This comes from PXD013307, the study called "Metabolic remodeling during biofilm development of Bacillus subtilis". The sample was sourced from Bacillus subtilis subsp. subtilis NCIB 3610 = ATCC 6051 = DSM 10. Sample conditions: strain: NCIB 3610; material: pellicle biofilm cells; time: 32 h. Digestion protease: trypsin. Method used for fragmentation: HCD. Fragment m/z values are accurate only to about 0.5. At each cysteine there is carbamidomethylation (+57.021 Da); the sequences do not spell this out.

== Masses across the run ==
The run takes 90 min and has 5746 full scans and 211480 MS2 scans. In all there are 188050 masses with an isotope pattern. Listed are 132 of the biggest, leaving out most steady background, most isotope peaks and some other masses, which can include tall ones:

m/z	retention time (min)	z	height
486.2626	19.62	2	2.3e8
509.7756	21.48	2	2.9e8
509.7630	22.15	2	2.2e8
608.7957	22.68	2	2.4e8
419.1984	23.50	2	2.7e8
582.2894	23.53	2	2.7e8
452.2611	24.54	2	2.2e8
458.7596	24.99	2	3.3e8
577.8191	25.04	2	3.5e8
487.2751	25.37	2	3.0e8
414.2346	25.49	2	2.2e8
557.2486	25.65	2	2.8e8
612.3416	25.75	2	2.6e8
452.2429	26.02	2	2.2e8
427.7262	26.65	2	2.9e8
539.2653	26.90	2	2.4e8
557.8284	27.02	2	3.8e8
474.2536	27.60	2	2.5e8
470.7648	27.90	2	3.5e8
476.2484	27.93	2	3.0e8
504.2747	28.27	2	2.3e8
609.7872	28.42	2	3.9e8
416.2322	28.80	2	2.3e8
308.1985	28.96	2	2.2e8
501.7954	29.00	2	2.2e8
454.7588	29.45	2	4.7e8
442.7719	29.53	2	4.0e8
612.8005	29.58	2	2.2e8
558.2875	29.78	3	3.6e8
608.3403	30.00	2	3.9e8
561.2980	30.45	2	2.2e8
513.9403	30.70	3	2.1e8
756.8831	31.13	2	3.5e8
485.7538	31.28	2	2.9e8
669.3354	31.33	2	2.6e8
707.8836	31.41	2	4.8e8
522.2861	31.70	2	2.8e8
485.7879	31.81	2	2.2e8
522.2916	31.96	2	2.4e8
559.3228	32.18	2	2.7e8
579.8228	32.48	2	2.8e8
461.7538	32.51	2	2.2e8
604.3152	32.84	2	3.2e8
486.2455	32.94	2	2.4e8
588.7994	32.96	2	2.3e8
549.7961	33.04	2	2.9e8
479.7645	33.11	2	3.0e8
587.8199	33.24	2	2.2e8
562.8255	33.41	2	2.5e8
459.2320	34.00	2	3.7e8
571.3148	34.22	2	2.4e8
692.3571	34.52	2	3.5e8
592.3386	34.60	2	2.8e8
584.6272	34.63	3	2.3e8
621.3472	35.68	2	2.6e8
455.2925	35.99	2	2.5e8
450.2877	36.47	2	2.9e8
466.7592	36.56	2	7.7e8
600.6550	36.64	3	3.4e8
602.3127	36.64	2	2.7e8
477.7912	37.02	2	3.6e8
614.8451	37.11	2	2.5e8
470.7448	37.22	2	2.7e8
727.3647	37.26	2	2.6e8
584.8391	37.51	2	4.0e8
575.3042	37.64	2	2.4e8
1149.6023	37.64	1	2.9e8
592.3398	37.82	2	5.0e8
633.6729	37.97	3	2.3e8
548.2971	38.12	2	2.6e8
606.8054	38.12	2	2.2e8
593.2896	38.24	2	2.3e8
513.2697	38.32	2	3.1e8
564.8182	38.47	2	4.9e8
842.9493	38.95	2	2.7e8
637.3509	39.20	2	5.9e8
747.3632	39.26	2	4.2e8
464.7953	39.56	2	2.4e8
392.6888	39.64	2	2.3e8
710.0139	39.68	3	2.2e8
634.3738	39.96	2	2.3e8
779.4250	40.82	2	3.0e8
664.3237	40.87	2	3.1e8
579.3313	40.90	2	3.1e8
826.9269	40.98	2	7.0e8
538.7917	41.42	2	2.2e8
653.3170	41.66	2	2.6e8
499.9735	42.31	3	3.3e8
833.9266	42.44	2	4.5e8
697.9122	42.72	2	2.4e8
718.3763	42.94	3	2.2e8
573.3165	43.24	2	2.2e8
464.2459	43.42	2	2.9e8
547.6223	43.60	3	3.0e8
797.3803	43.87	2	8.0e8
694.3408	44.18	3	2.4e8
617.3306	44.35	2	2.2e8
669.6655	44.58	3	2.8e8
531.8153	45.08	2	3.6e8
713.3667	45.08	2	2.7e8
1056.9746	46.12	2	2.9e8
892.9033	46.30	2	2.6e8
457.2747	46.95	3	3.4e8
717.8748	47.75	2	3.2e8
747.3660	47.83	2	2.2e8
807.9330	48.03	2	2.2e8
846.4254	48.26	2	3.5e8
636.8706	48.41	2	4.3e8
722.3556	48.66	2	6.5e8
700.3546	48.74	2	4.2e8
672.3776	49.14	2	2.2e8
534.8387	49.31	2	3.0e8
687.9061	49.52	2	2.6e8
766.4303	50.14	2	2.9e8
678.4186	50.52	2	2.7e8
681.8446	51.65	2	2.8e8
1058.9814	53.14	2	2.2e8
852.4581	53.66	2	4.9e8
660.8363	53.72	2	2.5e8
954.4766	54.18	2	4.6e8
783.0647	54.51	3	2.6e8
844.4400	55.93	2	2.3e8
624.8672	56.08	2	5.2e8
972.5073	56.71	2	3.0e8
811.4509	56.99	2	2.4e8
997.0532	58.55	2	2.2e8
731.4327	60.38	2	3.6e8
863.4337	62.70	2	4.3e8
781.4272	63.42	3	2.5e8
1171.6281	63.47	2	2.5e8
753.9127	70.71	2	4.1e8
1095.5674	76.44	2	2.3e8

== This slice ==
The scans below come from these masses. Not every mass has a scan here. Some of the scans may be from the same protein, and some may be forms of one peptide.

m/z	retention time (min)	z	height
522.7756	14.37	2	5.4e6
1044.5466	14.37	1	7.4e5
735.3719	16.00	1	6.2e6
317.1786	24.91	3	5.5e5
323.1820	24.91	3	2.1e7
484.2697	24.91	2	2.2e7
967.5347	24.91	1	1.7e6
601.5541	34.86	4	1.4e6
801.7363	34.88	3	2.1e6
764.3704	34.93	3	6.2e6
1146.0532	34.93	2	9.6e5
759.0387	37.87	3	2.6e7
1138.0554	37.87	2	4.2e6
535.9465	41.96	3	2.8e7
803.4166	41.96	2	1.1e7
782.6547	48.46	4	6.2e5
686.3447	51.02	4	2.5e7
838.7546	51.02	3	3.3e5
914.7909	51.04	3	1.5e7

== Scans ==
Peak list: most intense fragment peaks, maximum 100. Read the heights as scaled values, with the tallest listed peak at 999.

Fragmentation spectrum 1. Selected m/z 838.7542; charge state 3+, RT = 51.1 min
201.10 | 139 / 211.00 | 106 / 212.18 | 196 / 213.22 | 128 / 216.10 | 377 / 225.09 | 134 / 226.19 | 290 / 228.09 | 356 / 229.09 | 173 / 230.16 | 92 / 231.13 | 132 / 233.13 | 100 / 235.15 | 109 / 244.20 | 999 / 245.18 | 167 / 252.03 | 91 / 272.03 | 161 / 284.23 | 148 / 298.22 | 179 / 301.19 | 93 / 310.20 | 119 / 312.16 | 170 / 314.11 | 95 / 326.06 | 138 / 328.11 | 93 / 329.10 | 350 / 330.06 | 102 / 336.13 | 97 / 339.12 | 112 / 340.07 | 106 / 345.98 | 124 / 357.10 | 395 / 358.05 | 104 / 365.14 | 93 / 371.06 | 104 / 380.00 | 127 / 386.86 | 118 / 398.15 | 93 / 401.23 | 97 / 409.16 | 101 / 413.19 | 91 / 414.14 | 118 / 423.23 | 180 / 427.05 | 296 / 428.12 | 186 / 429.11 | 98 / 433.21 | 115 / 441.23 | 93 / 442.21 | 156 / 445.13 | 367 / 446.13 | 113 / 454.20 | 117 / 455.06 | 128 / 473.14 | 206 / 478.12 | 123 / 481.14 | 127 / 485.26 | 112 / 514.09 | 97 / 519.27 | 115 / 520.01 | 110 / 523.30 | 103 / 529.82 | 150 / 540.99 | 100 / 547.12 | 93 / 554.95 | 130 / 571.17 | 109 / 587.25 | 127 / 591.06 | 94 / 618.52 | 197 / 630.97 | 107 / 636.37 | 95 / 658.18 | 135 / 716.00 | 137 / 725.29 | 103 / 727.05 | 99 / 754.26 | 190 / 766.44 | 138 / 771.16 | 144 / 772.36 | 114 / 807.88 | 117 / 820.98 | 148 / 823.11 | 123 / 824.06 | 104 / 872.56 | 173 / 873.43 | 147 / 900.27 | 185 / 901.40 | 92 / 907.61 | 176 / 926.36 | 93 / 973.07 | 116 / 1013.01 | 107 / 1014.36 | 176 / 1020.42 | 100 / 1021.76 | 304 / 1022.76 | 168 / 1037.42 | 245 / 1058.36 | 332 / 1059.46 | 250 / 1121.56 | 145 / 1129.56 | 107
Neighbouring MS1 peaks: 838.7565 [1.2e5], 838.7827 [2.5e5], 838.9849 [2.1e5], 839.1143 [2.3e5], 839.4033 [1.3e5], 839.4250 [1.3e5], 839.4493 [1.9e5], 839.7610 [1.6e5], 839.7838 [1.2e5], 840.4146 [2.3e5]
Peak identities:
mz,ion
244.20,y2
328.11,y3-NH3
336.13,b3
398.15,y4-H2O
445.13,a4
455.06,b4-H2O
473.14,b4
587.25,y6
658.18,y7
754.26,b7
807.88,b14^2+
926.36,b9
973.07,y18^2+
1020.42,y10-NH3
1021.76,y19^2+
1037.42,y10
Top candidate: FTSHPALGDYQFLHEIAGNATPK - near certain

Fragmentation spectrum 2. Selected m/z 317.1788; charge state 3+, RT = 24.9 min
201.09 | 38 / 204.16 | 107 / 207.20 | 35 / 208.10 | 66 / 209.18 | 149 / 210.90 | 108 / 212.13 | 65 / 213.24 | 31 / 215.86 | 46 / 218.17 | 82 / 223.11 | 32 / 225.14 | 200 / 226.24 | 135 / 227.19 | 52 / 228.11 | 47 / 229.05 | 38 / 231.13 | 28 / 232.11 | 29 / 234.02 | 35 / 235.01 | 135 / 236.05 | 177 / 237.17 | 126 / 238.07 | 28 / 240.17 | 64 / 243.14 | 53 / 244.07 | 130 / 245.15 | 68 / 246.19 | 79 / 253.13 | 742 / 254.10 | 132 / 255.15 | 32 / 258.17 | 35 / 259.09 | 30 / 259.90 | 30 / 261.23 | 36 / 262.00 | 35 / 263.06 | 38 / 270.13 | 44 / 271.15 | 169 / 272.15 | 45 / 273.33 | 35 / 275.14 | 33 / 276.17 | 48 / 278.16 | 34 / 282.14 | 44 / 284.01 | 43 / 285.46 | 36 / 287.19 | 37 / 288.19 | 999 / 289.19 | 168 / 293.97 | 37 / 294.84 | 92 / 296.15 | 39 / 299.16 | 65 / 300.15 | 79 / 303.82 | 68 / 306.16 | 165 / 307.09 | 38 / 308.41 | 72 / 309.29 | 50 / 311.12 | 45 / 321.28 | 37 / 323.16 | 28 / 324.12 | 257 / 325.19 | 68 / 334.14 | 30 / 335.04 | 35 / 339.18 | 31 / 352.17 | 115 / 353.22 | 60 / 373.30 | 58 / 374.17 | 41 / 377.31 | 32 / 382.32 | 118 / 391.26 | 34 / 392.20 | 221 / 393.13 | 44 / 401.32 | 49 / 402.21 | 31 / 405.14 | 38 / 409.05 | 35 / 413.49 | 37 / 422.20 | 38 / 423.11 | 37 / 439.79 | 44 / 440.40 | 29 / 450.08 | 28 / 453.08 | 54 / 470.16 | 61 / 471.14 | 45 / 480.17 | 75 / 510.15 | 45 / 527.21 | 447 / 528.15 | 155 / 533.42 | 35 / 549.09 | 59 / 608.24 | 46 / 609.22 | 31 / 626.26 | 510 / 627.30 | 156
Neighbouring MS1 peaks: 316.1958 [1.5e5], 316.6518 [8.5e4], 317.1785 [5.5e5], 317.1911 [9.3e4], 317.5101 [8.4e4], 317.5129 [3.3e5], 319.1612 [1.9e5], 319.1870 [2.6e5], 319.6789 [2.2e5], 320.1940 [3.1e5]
Peak identities:
mz,ion
236.05,y4^2+
271.15,y2-NH3
288.19,y2
306.16,b3-H2O
324.12,b3
382.32,y7^2+
480.17,b5
527.21,y5
528.15,y5 M+1
626.26,y6
627.30,y6 M+1
Top candidate: ADHVGS[Dehydrated]LLR - very likely

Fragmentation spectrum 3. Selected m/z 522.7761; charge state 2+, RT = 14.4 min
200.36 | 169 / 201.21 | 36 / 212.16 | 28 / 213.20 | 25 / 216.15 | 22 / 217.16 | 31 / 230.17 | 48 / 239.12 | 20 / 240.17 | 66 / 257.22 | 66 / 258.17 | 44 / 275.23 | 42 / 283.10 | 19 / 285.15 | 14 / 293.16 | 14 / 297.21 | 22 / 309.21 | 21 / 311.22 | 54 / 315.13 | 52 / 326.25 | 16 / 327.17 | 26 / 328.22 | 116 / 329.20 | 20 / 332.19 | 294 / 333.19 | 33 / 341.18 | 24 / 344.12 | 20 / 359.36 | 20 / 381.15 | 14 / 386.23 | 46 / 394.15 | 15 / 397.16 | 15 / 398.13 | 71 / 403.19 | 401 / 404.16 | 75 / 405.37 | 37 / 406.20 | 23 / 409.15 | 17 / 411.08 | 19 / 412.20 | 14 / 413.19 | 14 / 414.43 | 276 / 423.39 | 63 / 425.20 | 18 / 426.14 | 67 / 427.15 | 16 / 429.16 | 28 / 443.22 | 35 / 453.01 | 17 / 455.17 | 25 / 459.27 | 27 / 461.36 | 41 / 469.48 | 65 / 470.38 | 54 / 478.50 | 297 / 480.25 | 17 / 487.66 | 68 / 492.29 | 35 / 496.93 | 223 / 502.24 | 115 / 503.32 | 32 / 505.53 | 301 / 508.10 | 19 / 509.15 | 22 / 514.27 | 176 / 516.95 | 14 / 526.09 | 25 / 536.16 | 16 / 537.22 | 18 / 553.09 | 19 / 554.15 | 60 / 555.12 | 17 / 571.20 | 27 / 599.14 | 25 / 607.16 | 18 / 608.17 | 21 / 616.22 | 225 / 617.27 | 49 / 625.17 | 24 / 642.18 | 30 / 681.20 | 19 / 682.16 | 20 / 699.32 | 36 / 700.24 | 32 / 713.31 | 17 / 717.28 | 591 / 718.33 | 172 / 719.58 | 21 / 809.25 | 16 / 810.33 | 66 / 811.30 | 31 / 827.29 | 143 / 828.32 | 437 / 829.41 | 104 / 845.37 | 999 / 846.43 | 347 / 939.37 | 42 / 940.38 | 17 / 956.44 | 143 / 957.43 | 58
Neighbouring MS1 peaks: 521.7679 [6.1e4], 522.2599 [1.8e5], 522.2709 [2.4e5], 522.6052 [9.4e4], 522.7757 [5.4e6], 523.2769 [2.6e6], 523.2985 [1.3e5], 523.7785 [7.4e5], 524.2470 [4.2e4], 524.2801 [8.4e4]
Peak identities:
mz,ion
275.23,y2
311.22,b3-NH3
315.13,y3-NH3
328.22,b3
332.19,y3
403.19,y4
404.16,y4 M+1
414.43,y8-H2O^2+
429.16,b4
478.50,y9-H2O^2+
502.24,y5
503.32,y5 M+1
526.09,b5-NH3
616.22,y6
617.27,y6 M+1
625.17,b6-NH3
642.18,b6
699.32,y7-H2O
717.28,y7
718.33,y7 M+1
827.29,y8-H2O
845.37,y8
846.43,y8 M+1
956.44,y9-NH3
957.43,y9-NH3 M+1
Top candidate: AQQTNVAGQK - near certain

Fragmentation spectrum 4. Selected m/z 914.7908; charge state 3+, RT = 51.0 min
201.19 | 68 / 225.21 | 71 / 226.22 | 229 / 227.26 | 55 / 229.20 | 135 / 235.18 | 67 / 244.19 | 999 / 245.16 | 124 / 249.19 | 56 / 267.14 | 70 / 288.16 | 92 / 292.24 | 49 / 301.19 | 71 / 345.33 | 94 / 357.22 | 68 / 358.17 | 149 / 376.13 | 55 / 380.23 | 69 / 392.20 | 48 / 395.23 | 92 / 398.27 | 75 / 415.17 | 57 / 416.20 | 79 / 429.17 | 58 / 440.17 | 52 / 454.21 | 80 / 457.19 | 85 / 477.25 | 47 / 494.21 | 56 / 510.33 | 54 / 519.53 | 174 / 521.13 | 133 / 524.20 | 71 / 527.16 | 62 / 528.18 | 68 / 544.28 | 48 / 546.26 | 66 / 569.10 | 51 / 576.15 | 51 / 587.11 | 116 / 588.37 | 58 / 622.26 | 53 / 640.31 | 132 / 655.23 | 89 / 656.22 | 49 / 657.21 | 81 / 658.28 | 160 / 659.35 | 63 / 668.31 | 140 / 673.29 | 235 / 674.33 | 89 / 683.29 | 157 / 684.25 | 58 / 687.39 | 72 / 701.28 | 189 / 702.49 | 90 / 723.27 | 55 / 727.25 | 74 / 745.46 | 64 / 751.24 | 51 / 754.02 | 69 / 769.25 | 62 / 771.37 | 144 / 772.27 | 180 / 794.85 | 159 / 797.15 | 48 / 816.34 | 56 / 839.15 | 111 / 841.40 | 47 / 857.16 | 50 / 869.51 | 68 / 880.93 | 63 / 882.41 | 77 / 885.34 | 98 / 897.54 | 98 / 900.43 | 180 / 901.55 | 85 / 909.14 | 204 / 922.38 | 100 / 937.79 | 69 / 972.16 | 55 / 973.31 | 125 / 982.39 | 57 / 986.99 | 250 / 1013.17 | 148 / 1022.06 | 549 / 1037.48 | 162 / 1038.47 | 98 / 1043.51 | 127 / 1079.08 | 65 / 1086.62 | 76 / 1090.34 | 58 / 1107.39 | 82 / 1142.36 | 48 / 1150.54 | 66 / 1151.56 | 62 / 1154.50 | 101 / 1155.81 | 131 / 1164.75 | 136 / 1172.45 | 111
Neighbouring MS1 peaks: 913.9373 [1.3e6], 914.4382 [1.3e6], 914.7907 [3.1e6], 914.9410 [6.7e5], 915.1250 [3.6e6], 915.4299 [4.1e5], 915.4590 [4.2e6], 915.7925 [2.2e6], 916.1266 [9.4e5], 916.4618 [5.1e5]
Against scan 1, the neutral mass is about 228.11 Da heavier. The two peak together, so the shorter may have broken off the longer in the ion source. The peaks in common include scan 1's y2, y7 and y10. Moved by the same mass, divided by the ion's charge: scan 1's b4 to 701.28 (b6 here), b7 to 982.39 (b9 here), b9 to 1154.50 (b11 here), b14^2+ to 922.38 (b16^2+ here).
Peak identities:
mz,ion
229.20,b2
244.19,y2
358.17,b3-H2O
376.13,b3
398.27,y4-H2O
416.20,y4
477.25,b4
546.26,b5-H2O
640.31,y7-H2O or y12-H2O^2+
658.28,y7
673.29,a6
683.29,b6-H2O
684.25,b6-H2O M+1
701.28,b6
723.27,b13^2+
771.37,y8
794.85,y14^2+
869.51,b8
880.93,y16^2+
882.41,y9-H2O
900.43,y9
901.55,y9 M+1
922.38,b16^2+
982.39,b9
1037.48,y10
1038.47,y10 M+1
1150.54,y11
1154.50,b11
Top candidate: LDFTSHPALGDYQFLHEIAGNATPK - near certain

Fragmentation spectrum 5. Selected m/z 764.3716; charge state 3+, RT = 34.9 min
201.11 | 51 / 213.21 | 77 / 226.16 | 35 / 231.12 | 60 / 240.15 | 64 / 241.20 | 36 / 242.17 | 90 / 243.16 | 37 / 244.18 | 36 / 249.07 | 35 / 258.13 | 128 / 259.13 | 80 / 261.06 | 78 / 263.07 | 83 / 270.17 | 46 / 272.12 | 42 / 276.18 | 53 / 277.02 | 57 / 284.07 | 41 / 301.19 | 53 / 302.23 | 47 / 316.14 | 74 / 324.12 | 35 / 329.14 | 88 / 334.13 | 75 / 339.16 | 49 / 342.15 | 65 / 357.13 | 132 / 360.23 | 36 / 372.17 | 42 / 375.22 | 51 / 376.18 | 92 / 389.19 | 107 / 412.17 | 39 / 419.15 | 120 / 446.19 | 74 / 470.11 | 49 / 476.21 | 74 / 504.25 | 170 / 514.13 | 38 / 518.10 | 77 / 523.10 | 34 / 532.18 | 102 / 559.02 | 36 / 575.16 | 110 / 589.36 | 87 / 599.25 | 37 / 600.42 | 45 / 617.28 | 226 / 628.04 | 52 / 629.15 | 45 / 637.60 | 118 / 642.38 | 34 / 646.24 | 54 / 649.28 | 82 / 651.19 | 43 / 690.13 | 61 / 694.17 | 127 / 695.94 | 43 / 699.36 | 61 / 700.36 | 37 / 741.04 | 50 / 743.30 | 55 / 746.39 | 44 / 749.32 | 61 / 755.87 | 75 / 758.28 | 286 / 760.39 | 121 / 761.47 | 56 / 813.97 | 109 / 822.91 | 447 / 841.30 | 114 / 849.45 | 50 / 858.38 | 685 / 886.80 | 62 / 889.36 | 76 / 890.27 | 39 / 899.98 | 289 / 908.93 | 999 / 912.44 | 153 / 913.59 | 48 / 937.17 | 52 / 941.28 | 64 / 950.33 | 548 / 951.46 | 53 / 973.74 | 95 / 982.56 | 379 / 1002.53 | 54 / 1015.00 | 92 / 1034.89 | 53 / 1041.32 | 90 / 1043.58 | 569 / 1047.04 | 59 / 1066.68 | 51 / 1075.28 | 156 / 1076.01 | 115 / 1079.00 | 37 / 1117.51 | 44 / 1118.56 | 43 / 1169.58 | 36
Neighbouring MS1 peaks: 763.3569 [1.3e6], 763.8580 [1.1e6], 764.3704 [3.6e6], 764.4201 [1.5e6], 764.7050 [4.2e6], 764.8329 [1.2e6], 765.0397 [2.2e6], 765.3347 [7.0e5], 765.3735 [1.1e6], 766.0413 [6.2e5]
Peak identities:
mz,ion
258.13,y2-H2O
276.18,y2
329.14,b4
389.19,y3
476.21,b5
637.60,y10^2+
646.24,y5
694.17,y11^2+
760.39,y6
761.47,y6 M+1
822.91,y13^2+
858.38,y14^2+
889.36,y7
890.27,y7 M+1
908.93,y15^2+
1002.53,y8
1075.28,y18^2+
1117.51,y9
Top candidate: AAGEM[Oxidation]TAEQLRDIENQEITR - near certain

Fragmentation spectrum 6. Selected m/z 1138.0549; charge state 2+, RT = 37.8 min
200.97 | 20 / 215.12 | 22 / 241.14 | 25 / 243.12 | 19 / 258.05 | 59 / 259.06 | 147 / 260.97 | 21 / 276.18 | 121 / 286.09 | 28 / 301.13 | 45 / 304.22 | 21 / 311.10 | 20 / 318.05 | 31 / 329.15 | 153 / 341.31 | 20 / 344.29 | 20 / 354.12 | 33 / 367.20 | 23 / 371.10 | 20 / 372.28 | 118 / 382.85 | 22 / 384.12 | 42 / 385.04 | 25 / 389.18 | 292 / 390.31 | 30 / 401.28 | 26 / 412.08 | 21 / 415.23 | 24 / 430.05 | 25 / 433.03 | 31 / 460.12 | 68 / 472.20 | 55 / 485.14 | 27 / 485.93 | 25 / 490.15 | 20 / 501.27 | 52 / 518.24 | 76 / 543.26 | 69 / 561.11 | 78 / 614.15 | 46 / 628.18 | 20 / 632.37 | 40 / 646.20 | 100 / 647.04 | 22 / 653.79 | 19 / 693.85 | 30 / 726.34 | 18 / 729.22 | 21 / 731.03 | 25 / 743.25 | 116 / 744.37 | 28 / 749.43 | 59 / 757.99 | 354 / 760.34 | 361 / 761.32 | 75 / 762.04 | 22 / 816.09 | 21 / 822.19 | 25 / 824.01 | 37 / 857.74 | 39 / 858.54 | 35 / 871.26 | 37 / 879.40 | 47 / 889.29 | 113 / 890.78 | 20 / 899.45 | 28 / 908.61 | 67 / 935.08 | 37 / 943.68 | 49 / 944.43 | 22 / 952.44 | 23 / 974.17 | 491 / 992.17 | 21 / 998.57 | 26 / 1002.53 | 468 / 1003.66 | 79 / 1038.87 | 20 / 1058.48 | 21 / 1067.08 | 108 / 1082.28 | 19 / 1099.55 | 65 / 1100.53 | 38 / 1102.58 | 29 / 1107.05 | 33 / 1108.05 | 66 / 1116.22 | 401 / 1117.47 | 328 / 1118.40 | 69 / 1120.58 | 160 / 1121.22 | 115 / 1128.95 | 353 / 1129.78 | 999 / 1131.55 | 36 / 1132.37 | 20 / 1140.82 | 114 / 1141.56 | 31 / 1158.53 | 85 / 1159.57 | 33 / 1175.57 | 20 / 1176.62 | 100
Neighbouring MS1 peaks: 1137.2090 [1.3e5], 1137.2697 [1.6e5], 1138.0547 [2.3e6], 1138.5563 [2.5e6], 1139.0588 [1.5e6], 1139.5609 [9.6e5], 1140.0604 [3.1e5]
Compared with scan 5, this peptide measures about 16.00 Da lighter. Recurring here: scan 5's b4, y2, y3, y5, y6, y8 and y9. Shifted by that mass, divided by the ion's charge: scan 5's b5 to 460.12, y18^2+ to 1067.08.
Peak identities:
mz,ion
259.06,y2-NH3
276.18,y2
301.13,a4
311.10,b4-H2O
329.15,b4
389.18,y3
390.31,y3 M+1
460.12,b5
501.27,y4-NH3
518.24,y4
543.26,b6-H2O
561.11,b6
614.15,b7-H2O
646.20,y5
647.04,y5 M+1
743.25,b8-H2O or y6-NH3
757.99,y12^2+
760.34,y6
889.29,b9 or y7
974.17,y16^2+
1002.53,y8
1003.66,y8 M+1
1067.08,y18^2+
1099.55,y9-H2O
1117.47,y9
1118.40,y9 M+1
1128.95,parent-H2O^2+
1141.56,b11-NH3
1158.53,b11
1159.57,b11 M+1
Top candidate: AAGEMTAEQLRDIENQEITR - near certain

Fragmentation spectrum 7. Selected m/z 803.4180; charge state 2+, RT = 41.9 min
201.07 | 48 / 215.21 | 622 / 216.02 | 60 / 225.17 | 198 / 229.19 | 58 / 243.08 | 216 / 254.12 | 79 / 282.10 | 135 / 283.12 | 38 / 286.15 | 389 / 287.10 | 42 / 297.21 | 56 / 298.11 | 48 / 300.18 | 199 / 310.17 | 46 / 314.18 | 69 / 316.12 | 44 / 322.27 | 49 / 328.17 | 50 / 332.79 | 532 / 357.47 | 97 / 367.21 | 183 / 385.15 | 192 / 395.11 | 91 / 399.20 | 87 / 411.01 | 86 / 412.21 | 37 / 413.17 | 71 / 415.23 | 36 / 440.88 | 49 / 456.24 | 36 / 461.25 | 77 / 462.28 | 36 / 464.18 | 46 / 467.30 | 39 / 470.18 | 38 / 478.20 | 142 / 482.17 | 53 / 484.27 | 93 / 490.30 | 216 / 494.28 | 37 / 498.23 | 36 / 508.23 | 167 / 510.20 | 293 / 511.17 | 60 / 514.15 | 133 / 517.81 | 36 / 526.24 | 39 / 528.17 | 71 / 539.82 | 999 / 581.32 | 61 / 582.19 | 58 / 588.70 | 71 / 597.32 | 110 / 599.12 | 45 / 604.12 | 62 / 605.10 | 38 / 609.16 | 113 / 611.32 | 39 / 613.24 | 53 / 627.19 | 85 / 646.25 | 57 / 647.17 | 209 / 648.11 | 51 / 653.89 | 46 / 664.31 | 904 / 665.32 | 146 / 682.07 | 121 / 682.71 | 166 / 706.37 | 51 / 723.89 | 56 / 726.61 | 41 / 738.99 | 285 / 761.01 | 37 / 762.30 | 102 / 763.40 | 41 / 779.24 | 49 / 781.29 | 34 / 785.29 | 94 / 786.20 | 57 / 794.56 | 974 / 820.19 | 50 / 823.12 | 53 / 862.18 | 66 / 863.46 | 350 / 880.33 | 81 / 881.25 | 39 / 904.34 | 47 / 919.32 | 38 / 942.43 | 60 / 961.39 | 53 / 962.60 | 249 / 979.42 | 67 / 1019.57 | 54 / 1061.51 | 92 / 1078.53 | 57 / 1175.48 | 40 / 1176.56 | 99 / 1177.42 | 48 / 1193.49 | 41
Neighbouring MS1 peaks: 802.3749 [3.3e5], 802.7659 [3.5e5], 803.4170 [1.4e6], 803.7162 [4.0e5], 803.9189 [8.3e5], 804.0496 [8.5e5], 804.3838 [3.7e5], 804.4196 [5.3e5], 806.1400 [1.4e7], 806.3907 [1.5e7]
Peak identities:
mz,ion
215.21,a2
225.17,b2-H2O
243.08,b2
282.10,b3-H2O
300.18,b3
314.18,y2-NH3
385.15,a4
395.11,b4-H2O
413.17,b4
461.25,y3-NH3
478.20,y3
490.30,y8^2+
510.20,b5-H2O
511.17,b5-H2O M+1
528.17,b5
539.82,y9^2+
597.32,y10^2+
609.16,b6-H2O
627.19,b6
664.31,y5
665.32,y5 M+1
682.71,y12^2+
738.99,y13^2+
762.30,y6-NH3
763.40,y6-NH3 M+1
779.24,y6
794.56,parent-H2O^2+
863.46,y7-NH3
880.33,y7
881.25,y7 M+1
942.43,b9
961.39,y8-H2O
979.42,y8
1061.51,y9-NH3
1078.53,y9
1175.48,y10-H2O
1176.56,y10-NH3
1177.42,y10-NH3 M+1
1193.49,y10
Top candidate: EIGLDVVTDGEFRR - near certain

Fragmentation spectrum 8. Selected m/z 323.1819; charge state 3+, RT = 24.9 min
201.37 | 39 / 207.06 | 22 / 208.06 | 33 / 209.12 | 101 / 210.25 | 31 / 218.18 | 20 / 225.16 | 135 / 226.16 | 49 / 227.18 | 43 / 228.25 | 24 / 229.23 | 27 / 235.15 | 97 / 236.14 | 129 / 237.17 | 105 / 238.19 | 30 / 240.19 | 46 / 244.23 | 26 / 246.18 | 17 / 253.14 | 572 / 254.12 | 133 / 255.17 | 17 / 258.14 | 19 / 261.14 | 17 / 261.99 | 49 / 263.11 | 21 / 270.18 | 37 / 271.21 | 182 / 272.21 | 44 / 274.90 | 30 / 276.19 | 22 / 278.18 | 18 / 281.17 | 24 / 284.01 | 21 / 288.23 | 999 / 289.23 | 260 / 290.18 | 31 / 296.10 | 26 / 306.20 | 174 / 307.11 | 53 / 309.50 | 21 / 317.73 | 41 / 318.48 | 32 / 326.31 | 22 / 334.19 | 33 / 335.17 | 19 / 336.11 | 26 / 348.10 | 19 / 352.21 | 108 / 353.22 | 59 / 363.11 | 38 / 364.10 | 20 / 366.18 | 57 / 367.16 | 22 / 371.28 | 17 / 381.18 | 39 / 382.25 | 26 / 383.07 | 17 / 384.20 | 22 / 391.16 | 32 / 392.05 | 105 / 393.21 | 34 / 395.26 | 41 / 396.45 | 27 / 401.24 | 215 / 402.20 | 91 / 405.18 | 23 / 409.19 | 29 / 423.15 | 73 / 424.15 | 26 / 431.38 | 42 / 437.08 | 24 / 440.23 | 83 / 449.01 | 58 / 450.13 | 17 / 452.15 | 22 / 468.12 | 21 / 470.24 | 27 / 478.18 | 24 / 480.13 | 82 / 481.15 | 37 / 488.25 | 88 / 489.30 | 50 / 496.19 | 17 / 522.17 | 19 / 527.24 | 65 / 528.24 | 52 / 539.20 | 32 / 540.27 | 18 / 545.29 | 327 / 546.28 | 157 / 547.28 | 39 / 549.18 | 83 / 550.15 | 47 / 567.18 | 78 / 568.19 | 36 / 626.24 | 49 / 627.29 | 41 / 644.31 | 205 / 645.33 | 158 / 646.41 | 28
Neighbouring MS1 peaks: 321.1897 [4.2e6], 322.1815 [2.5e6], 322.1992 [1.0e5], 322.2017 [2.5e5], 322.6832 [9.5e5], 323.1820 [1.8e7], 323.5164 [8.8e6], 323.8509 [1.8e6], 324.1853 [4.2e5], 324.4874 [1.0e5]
Relative to scan 2, this peptide measures about 18.01 Da heavier. Shared peaks include scan 2's b5 and y2. Shifted by that mass: that scan's y5 to 545.29, y6 to 644.31.
Peak identities:
mz,ion
288.23,y2
401.24,y3
423.15,b4
424.15,b4 M+1
480.13,b5
488.25,y4
545.29,y5
546.28,y5 M+1
549.18,b6-H2O
567.18,b6
568.19,b6 M+1
644.31,y6
Top candidate: ADHVGSLLR - near certain

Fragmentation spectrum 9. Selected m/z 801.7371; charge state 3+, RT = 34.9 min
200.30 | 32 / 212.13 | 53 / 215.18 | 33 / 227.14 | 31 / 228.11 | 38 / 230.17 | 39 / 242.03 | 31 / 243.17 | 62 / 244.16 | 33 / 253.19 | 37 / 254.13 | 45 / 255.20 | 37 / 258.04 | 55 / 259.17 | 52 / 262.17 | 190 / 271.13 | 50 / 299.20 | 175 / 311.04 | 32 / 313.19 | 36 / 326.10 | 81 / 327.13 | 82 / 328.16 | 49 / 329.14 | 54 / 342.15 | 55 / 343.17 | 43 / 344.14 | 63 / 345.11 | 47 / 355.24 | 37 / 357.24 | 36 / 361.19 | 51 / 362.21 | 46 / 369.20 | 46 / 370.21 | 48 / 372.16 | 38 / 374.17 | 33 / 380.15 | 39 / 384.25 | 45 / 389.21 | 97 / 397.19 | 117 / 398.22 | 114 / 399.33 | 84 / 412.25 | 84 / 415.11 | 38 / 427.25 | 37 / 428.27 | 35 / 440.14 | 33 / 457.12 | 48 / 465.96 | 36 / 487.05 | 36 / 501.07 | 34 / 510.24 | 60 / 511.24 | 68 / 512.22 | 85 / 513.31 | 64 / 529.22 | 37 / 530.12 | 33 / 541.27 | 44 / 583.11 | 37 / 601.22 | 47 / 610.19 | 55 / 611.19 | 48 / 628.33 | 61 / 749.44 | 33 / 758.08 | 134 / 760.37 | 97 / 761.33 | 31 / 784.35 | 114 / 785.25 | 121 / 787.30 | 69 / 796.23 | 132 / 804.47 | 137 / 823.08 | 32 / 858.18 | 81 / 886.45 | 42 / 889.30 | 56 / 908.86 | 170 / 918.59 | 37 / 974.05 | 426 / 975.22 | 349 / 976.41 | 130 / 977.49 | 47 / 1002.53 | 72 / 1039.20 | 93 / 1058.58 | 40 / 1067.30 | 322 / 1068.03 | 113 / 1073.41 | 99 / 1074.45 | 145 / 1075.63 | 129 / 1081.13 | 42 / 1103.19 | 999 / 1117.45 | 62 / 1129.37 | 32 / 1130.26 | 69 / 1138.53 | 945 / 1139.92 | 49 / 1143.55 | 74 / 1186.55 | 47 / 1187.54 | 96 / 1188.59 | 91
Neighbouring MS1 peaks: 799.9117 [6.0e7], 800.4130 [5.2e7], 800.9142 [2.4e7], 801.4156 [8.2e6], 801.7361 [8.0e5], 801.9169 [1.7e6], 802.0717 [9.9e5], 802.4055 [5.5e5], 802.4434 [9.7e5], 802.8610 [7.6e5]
Against scan 6, the neutral mass is about 128.09 Da heavier. The peaks in common include that scan's y3, y8, y9, y16^2+ and y18^2+.
Peak identities:
mz,ion
243.17,a3
253.19,b3-H2O
271.13,b3
389.21,y3
758.08,y12^2+ or b14^2+
760.37,y6 or b8
858.18,y14^2+
908.86,y15^2+
974.05,y16^2+
1002.53,y8
1067.30,y18^2+
1117.45,y9
1138.53,y20^2+
Top candidate: KAAGEMTAEQLRDIENQEITR - near certain

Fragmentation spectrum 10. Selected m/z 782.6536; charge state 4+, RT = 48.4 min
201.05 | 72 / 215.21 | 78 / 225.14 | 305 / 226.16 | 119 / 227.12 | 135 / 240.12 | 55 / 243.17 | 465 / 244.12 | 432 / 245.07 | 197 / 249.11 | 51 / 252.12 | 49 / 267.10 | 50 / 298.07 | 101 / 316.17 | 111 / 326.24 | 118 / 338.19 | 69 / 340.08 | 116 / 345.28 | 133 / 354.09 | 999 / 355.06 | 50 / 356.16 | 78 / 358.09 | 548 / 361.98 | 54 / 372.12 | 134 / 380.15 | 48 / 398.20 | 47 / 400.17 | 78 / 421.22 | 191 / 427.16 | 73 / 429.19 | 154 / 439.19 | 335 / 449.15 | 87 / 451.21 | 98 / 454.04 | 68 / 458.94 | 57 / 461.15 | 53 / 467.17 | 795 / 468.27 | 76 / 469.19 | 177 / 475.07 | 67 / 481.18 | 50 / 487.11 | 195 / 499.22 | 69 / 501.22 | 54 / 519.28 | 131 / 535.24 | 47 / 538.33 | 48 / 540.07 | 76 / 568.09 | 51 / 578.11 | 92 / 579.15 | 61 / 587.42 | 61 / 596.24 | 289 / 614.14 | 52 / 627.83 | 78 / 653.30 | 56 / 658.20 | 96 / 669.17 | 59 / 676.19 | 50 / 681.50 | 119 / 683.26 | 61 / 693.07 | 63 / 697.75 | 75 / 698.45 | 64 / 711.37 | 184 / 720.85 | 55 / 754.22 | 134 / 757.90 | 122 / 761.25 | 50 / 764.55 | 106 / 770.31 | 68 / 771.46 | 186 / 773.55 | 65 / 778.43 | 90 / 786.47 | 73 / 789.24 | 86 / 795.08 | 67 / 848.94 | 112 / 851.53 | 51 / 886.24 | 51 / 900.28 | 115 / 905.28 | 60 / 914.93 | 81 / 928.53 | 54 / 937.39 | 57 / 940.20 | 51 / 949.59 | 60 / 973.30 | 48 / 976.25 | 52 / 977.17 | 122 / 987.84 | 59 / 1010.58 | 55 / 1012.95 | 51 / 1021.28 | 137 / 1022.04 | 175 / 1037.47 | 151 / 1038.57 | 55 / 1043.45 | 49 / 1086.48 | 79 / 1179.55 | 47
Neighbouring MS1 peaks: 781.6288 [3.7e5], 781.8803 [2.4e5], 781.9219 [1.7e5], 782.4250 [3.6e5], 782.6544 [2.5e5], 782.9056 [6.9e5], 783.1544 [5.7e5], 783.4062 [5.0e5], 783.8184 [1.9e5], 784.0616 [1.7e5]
Relative to scan 4, this peptide measures about 385.23 Da heavier. The peaks in common include scan 4's y7, y8, y9, y10 and y14^2+. Shifted by that mass: that scan's b6 to 1086.48 (b10 here).
Peak identities:
mz,ion
201.05,b2
227.12,y2-NH3
240.12,b3-H2O
345.28,y3
398.20,y4-H2O
499.22,b5
519.28,y10^2+
587.42,y6
596.24,b6-H2O
658.20,y7
681.50,y19^3+
771.46,y8
778.43,parent-H2O^4+
795.08,y14^2+
900.28,y9
914.93,y25^3+
949.59,b9
1037.47,y10
1038.57,y10 M+1
1086.48,b10
Top candidate: VTGKLDFTSHPALGDYQFLHEIAGNATPK - near certain

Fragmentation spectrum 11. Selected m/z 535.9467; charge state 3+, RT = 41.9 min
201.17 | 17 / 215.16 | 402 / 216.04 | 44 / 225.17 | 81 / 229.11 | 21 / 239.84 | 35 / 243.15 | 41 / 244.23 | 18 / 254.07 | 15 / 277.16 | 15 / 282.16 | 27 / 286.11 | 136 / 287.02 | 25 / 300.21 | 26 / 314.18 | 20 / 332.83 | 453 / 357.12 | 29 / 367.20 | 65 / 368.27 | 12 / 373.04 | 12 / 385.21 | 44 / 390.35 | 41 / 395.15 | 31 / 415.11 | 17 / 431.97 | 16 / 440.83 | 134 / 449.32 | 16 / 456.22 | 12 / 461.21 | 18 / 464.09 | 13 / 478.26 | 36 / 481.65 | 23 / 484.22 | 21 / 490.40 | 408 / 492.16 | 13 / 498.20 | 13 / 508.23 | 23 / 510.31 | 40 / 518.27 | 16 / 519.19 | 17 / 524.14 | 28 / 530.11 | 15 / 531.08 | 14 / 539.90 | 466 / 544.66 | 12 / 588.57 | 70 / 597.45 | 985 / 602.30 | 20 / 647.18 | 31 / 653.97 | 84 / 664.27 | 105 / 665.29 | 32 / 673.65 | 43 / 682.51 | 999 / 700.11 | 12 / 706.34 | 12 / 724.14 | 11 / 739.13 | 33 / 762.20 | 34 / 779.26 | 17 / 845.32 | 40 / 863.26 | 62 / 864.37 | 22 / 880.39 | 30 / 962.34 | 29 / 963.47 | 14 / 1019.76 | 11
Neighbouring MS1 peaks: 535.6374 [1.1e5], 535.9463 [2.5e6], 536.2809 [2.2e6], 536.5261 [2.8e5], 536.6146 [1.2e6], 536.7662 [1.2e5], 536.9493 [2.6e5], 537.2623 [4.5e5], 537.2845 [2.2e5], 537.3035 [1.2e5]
The same neutral mass as scan 7, at another charge and at about the same time. Recurring here: that scan's y3, y5, y7, y8^2+, y9^2+, y10^2+, y12^2+ and y13^2+.
Peak identities:
mz,ion
215.16,a2
225.17,b2-H2O
239.84,y3^2+
243.15,b2
282.16,b3-H2O
300.21,b3
332.83,y5^2+
390.35,y6^2+
395.15,b4-H2O
440.83,y7^2+
478.26,y3
490.40,y8^2+
510.31,b5-H2O
539.90,y9^2+
597.45,y10^2+
653.97,y11^2+
664.27,y5
665.29,y5 M+1
682.51,y12^2+
739.13,y13^2+
880.39,y7
Top candidate: EIGLDVVTDGEFRR - near certain

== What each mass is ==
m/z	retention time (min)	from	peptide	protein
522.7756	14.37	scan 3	AQQTNVAGQK	yxjH
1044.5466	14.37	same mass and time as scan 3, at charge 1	AQQTNVAGQK	yxjH
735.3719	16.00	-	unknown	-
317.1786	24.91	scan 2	ADHVGS[Dehydrated]LLR	yxjH
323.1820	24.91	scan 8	ADHVGSLLR	yxjH
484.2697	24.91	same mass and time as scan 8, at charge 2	ADHVGSLLR	yxjH
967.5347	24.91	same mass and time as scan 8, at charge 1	ADHVGSLLR	yxjH
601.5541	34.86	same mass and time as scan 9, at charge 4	KAAGEMTAEQLRDIENQEITR	yxjH
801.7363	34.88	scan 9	KAAGEMTAEQLRDIENQEITR	yxjH
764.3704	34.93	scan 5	AAGEM[Oxidation]TAEQLRDIENQEITR	yxjH
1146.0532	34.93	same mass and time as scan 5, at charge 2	AAGEM[Oxidation]TAEQLRDIENQEITR	yxjH
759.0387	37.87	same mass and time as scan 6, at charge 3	AAGEMTAEQLRDIENQEITR	yxjH
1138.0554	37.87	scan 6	AAGEMTAEQLRDIENQEITR	yxjH
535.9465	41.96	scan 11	EIGLDVVTDGEFRR	yxjH
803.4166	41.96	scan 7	EIGLDVVTDGEFRR	yxjH
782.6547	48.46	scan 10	VTGKLDFTSHPALGDYQFLHEIAGNATPK	yxjH
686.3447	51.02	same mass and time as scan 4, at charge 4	LDFTSHPALGDYQFLHEIAGNATPK	yxjH
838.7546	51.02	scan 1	FTSHPALGDYQFLHEIAGNATPK	yxjH
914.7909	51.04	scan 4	LDFTSHPALGDYQFLHEIAGNATPK	yxjH

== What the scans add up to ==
- Scans 1, 2, 3, 4, 5, 6, 7, 8, 9, 10 and 11: 8 peptides of Uncharacterized protein YxjH (yxjH, P42319). These scans cover residues 2-11, 22-30, 41-61, 68-81 and 118-146 of its 377 residues.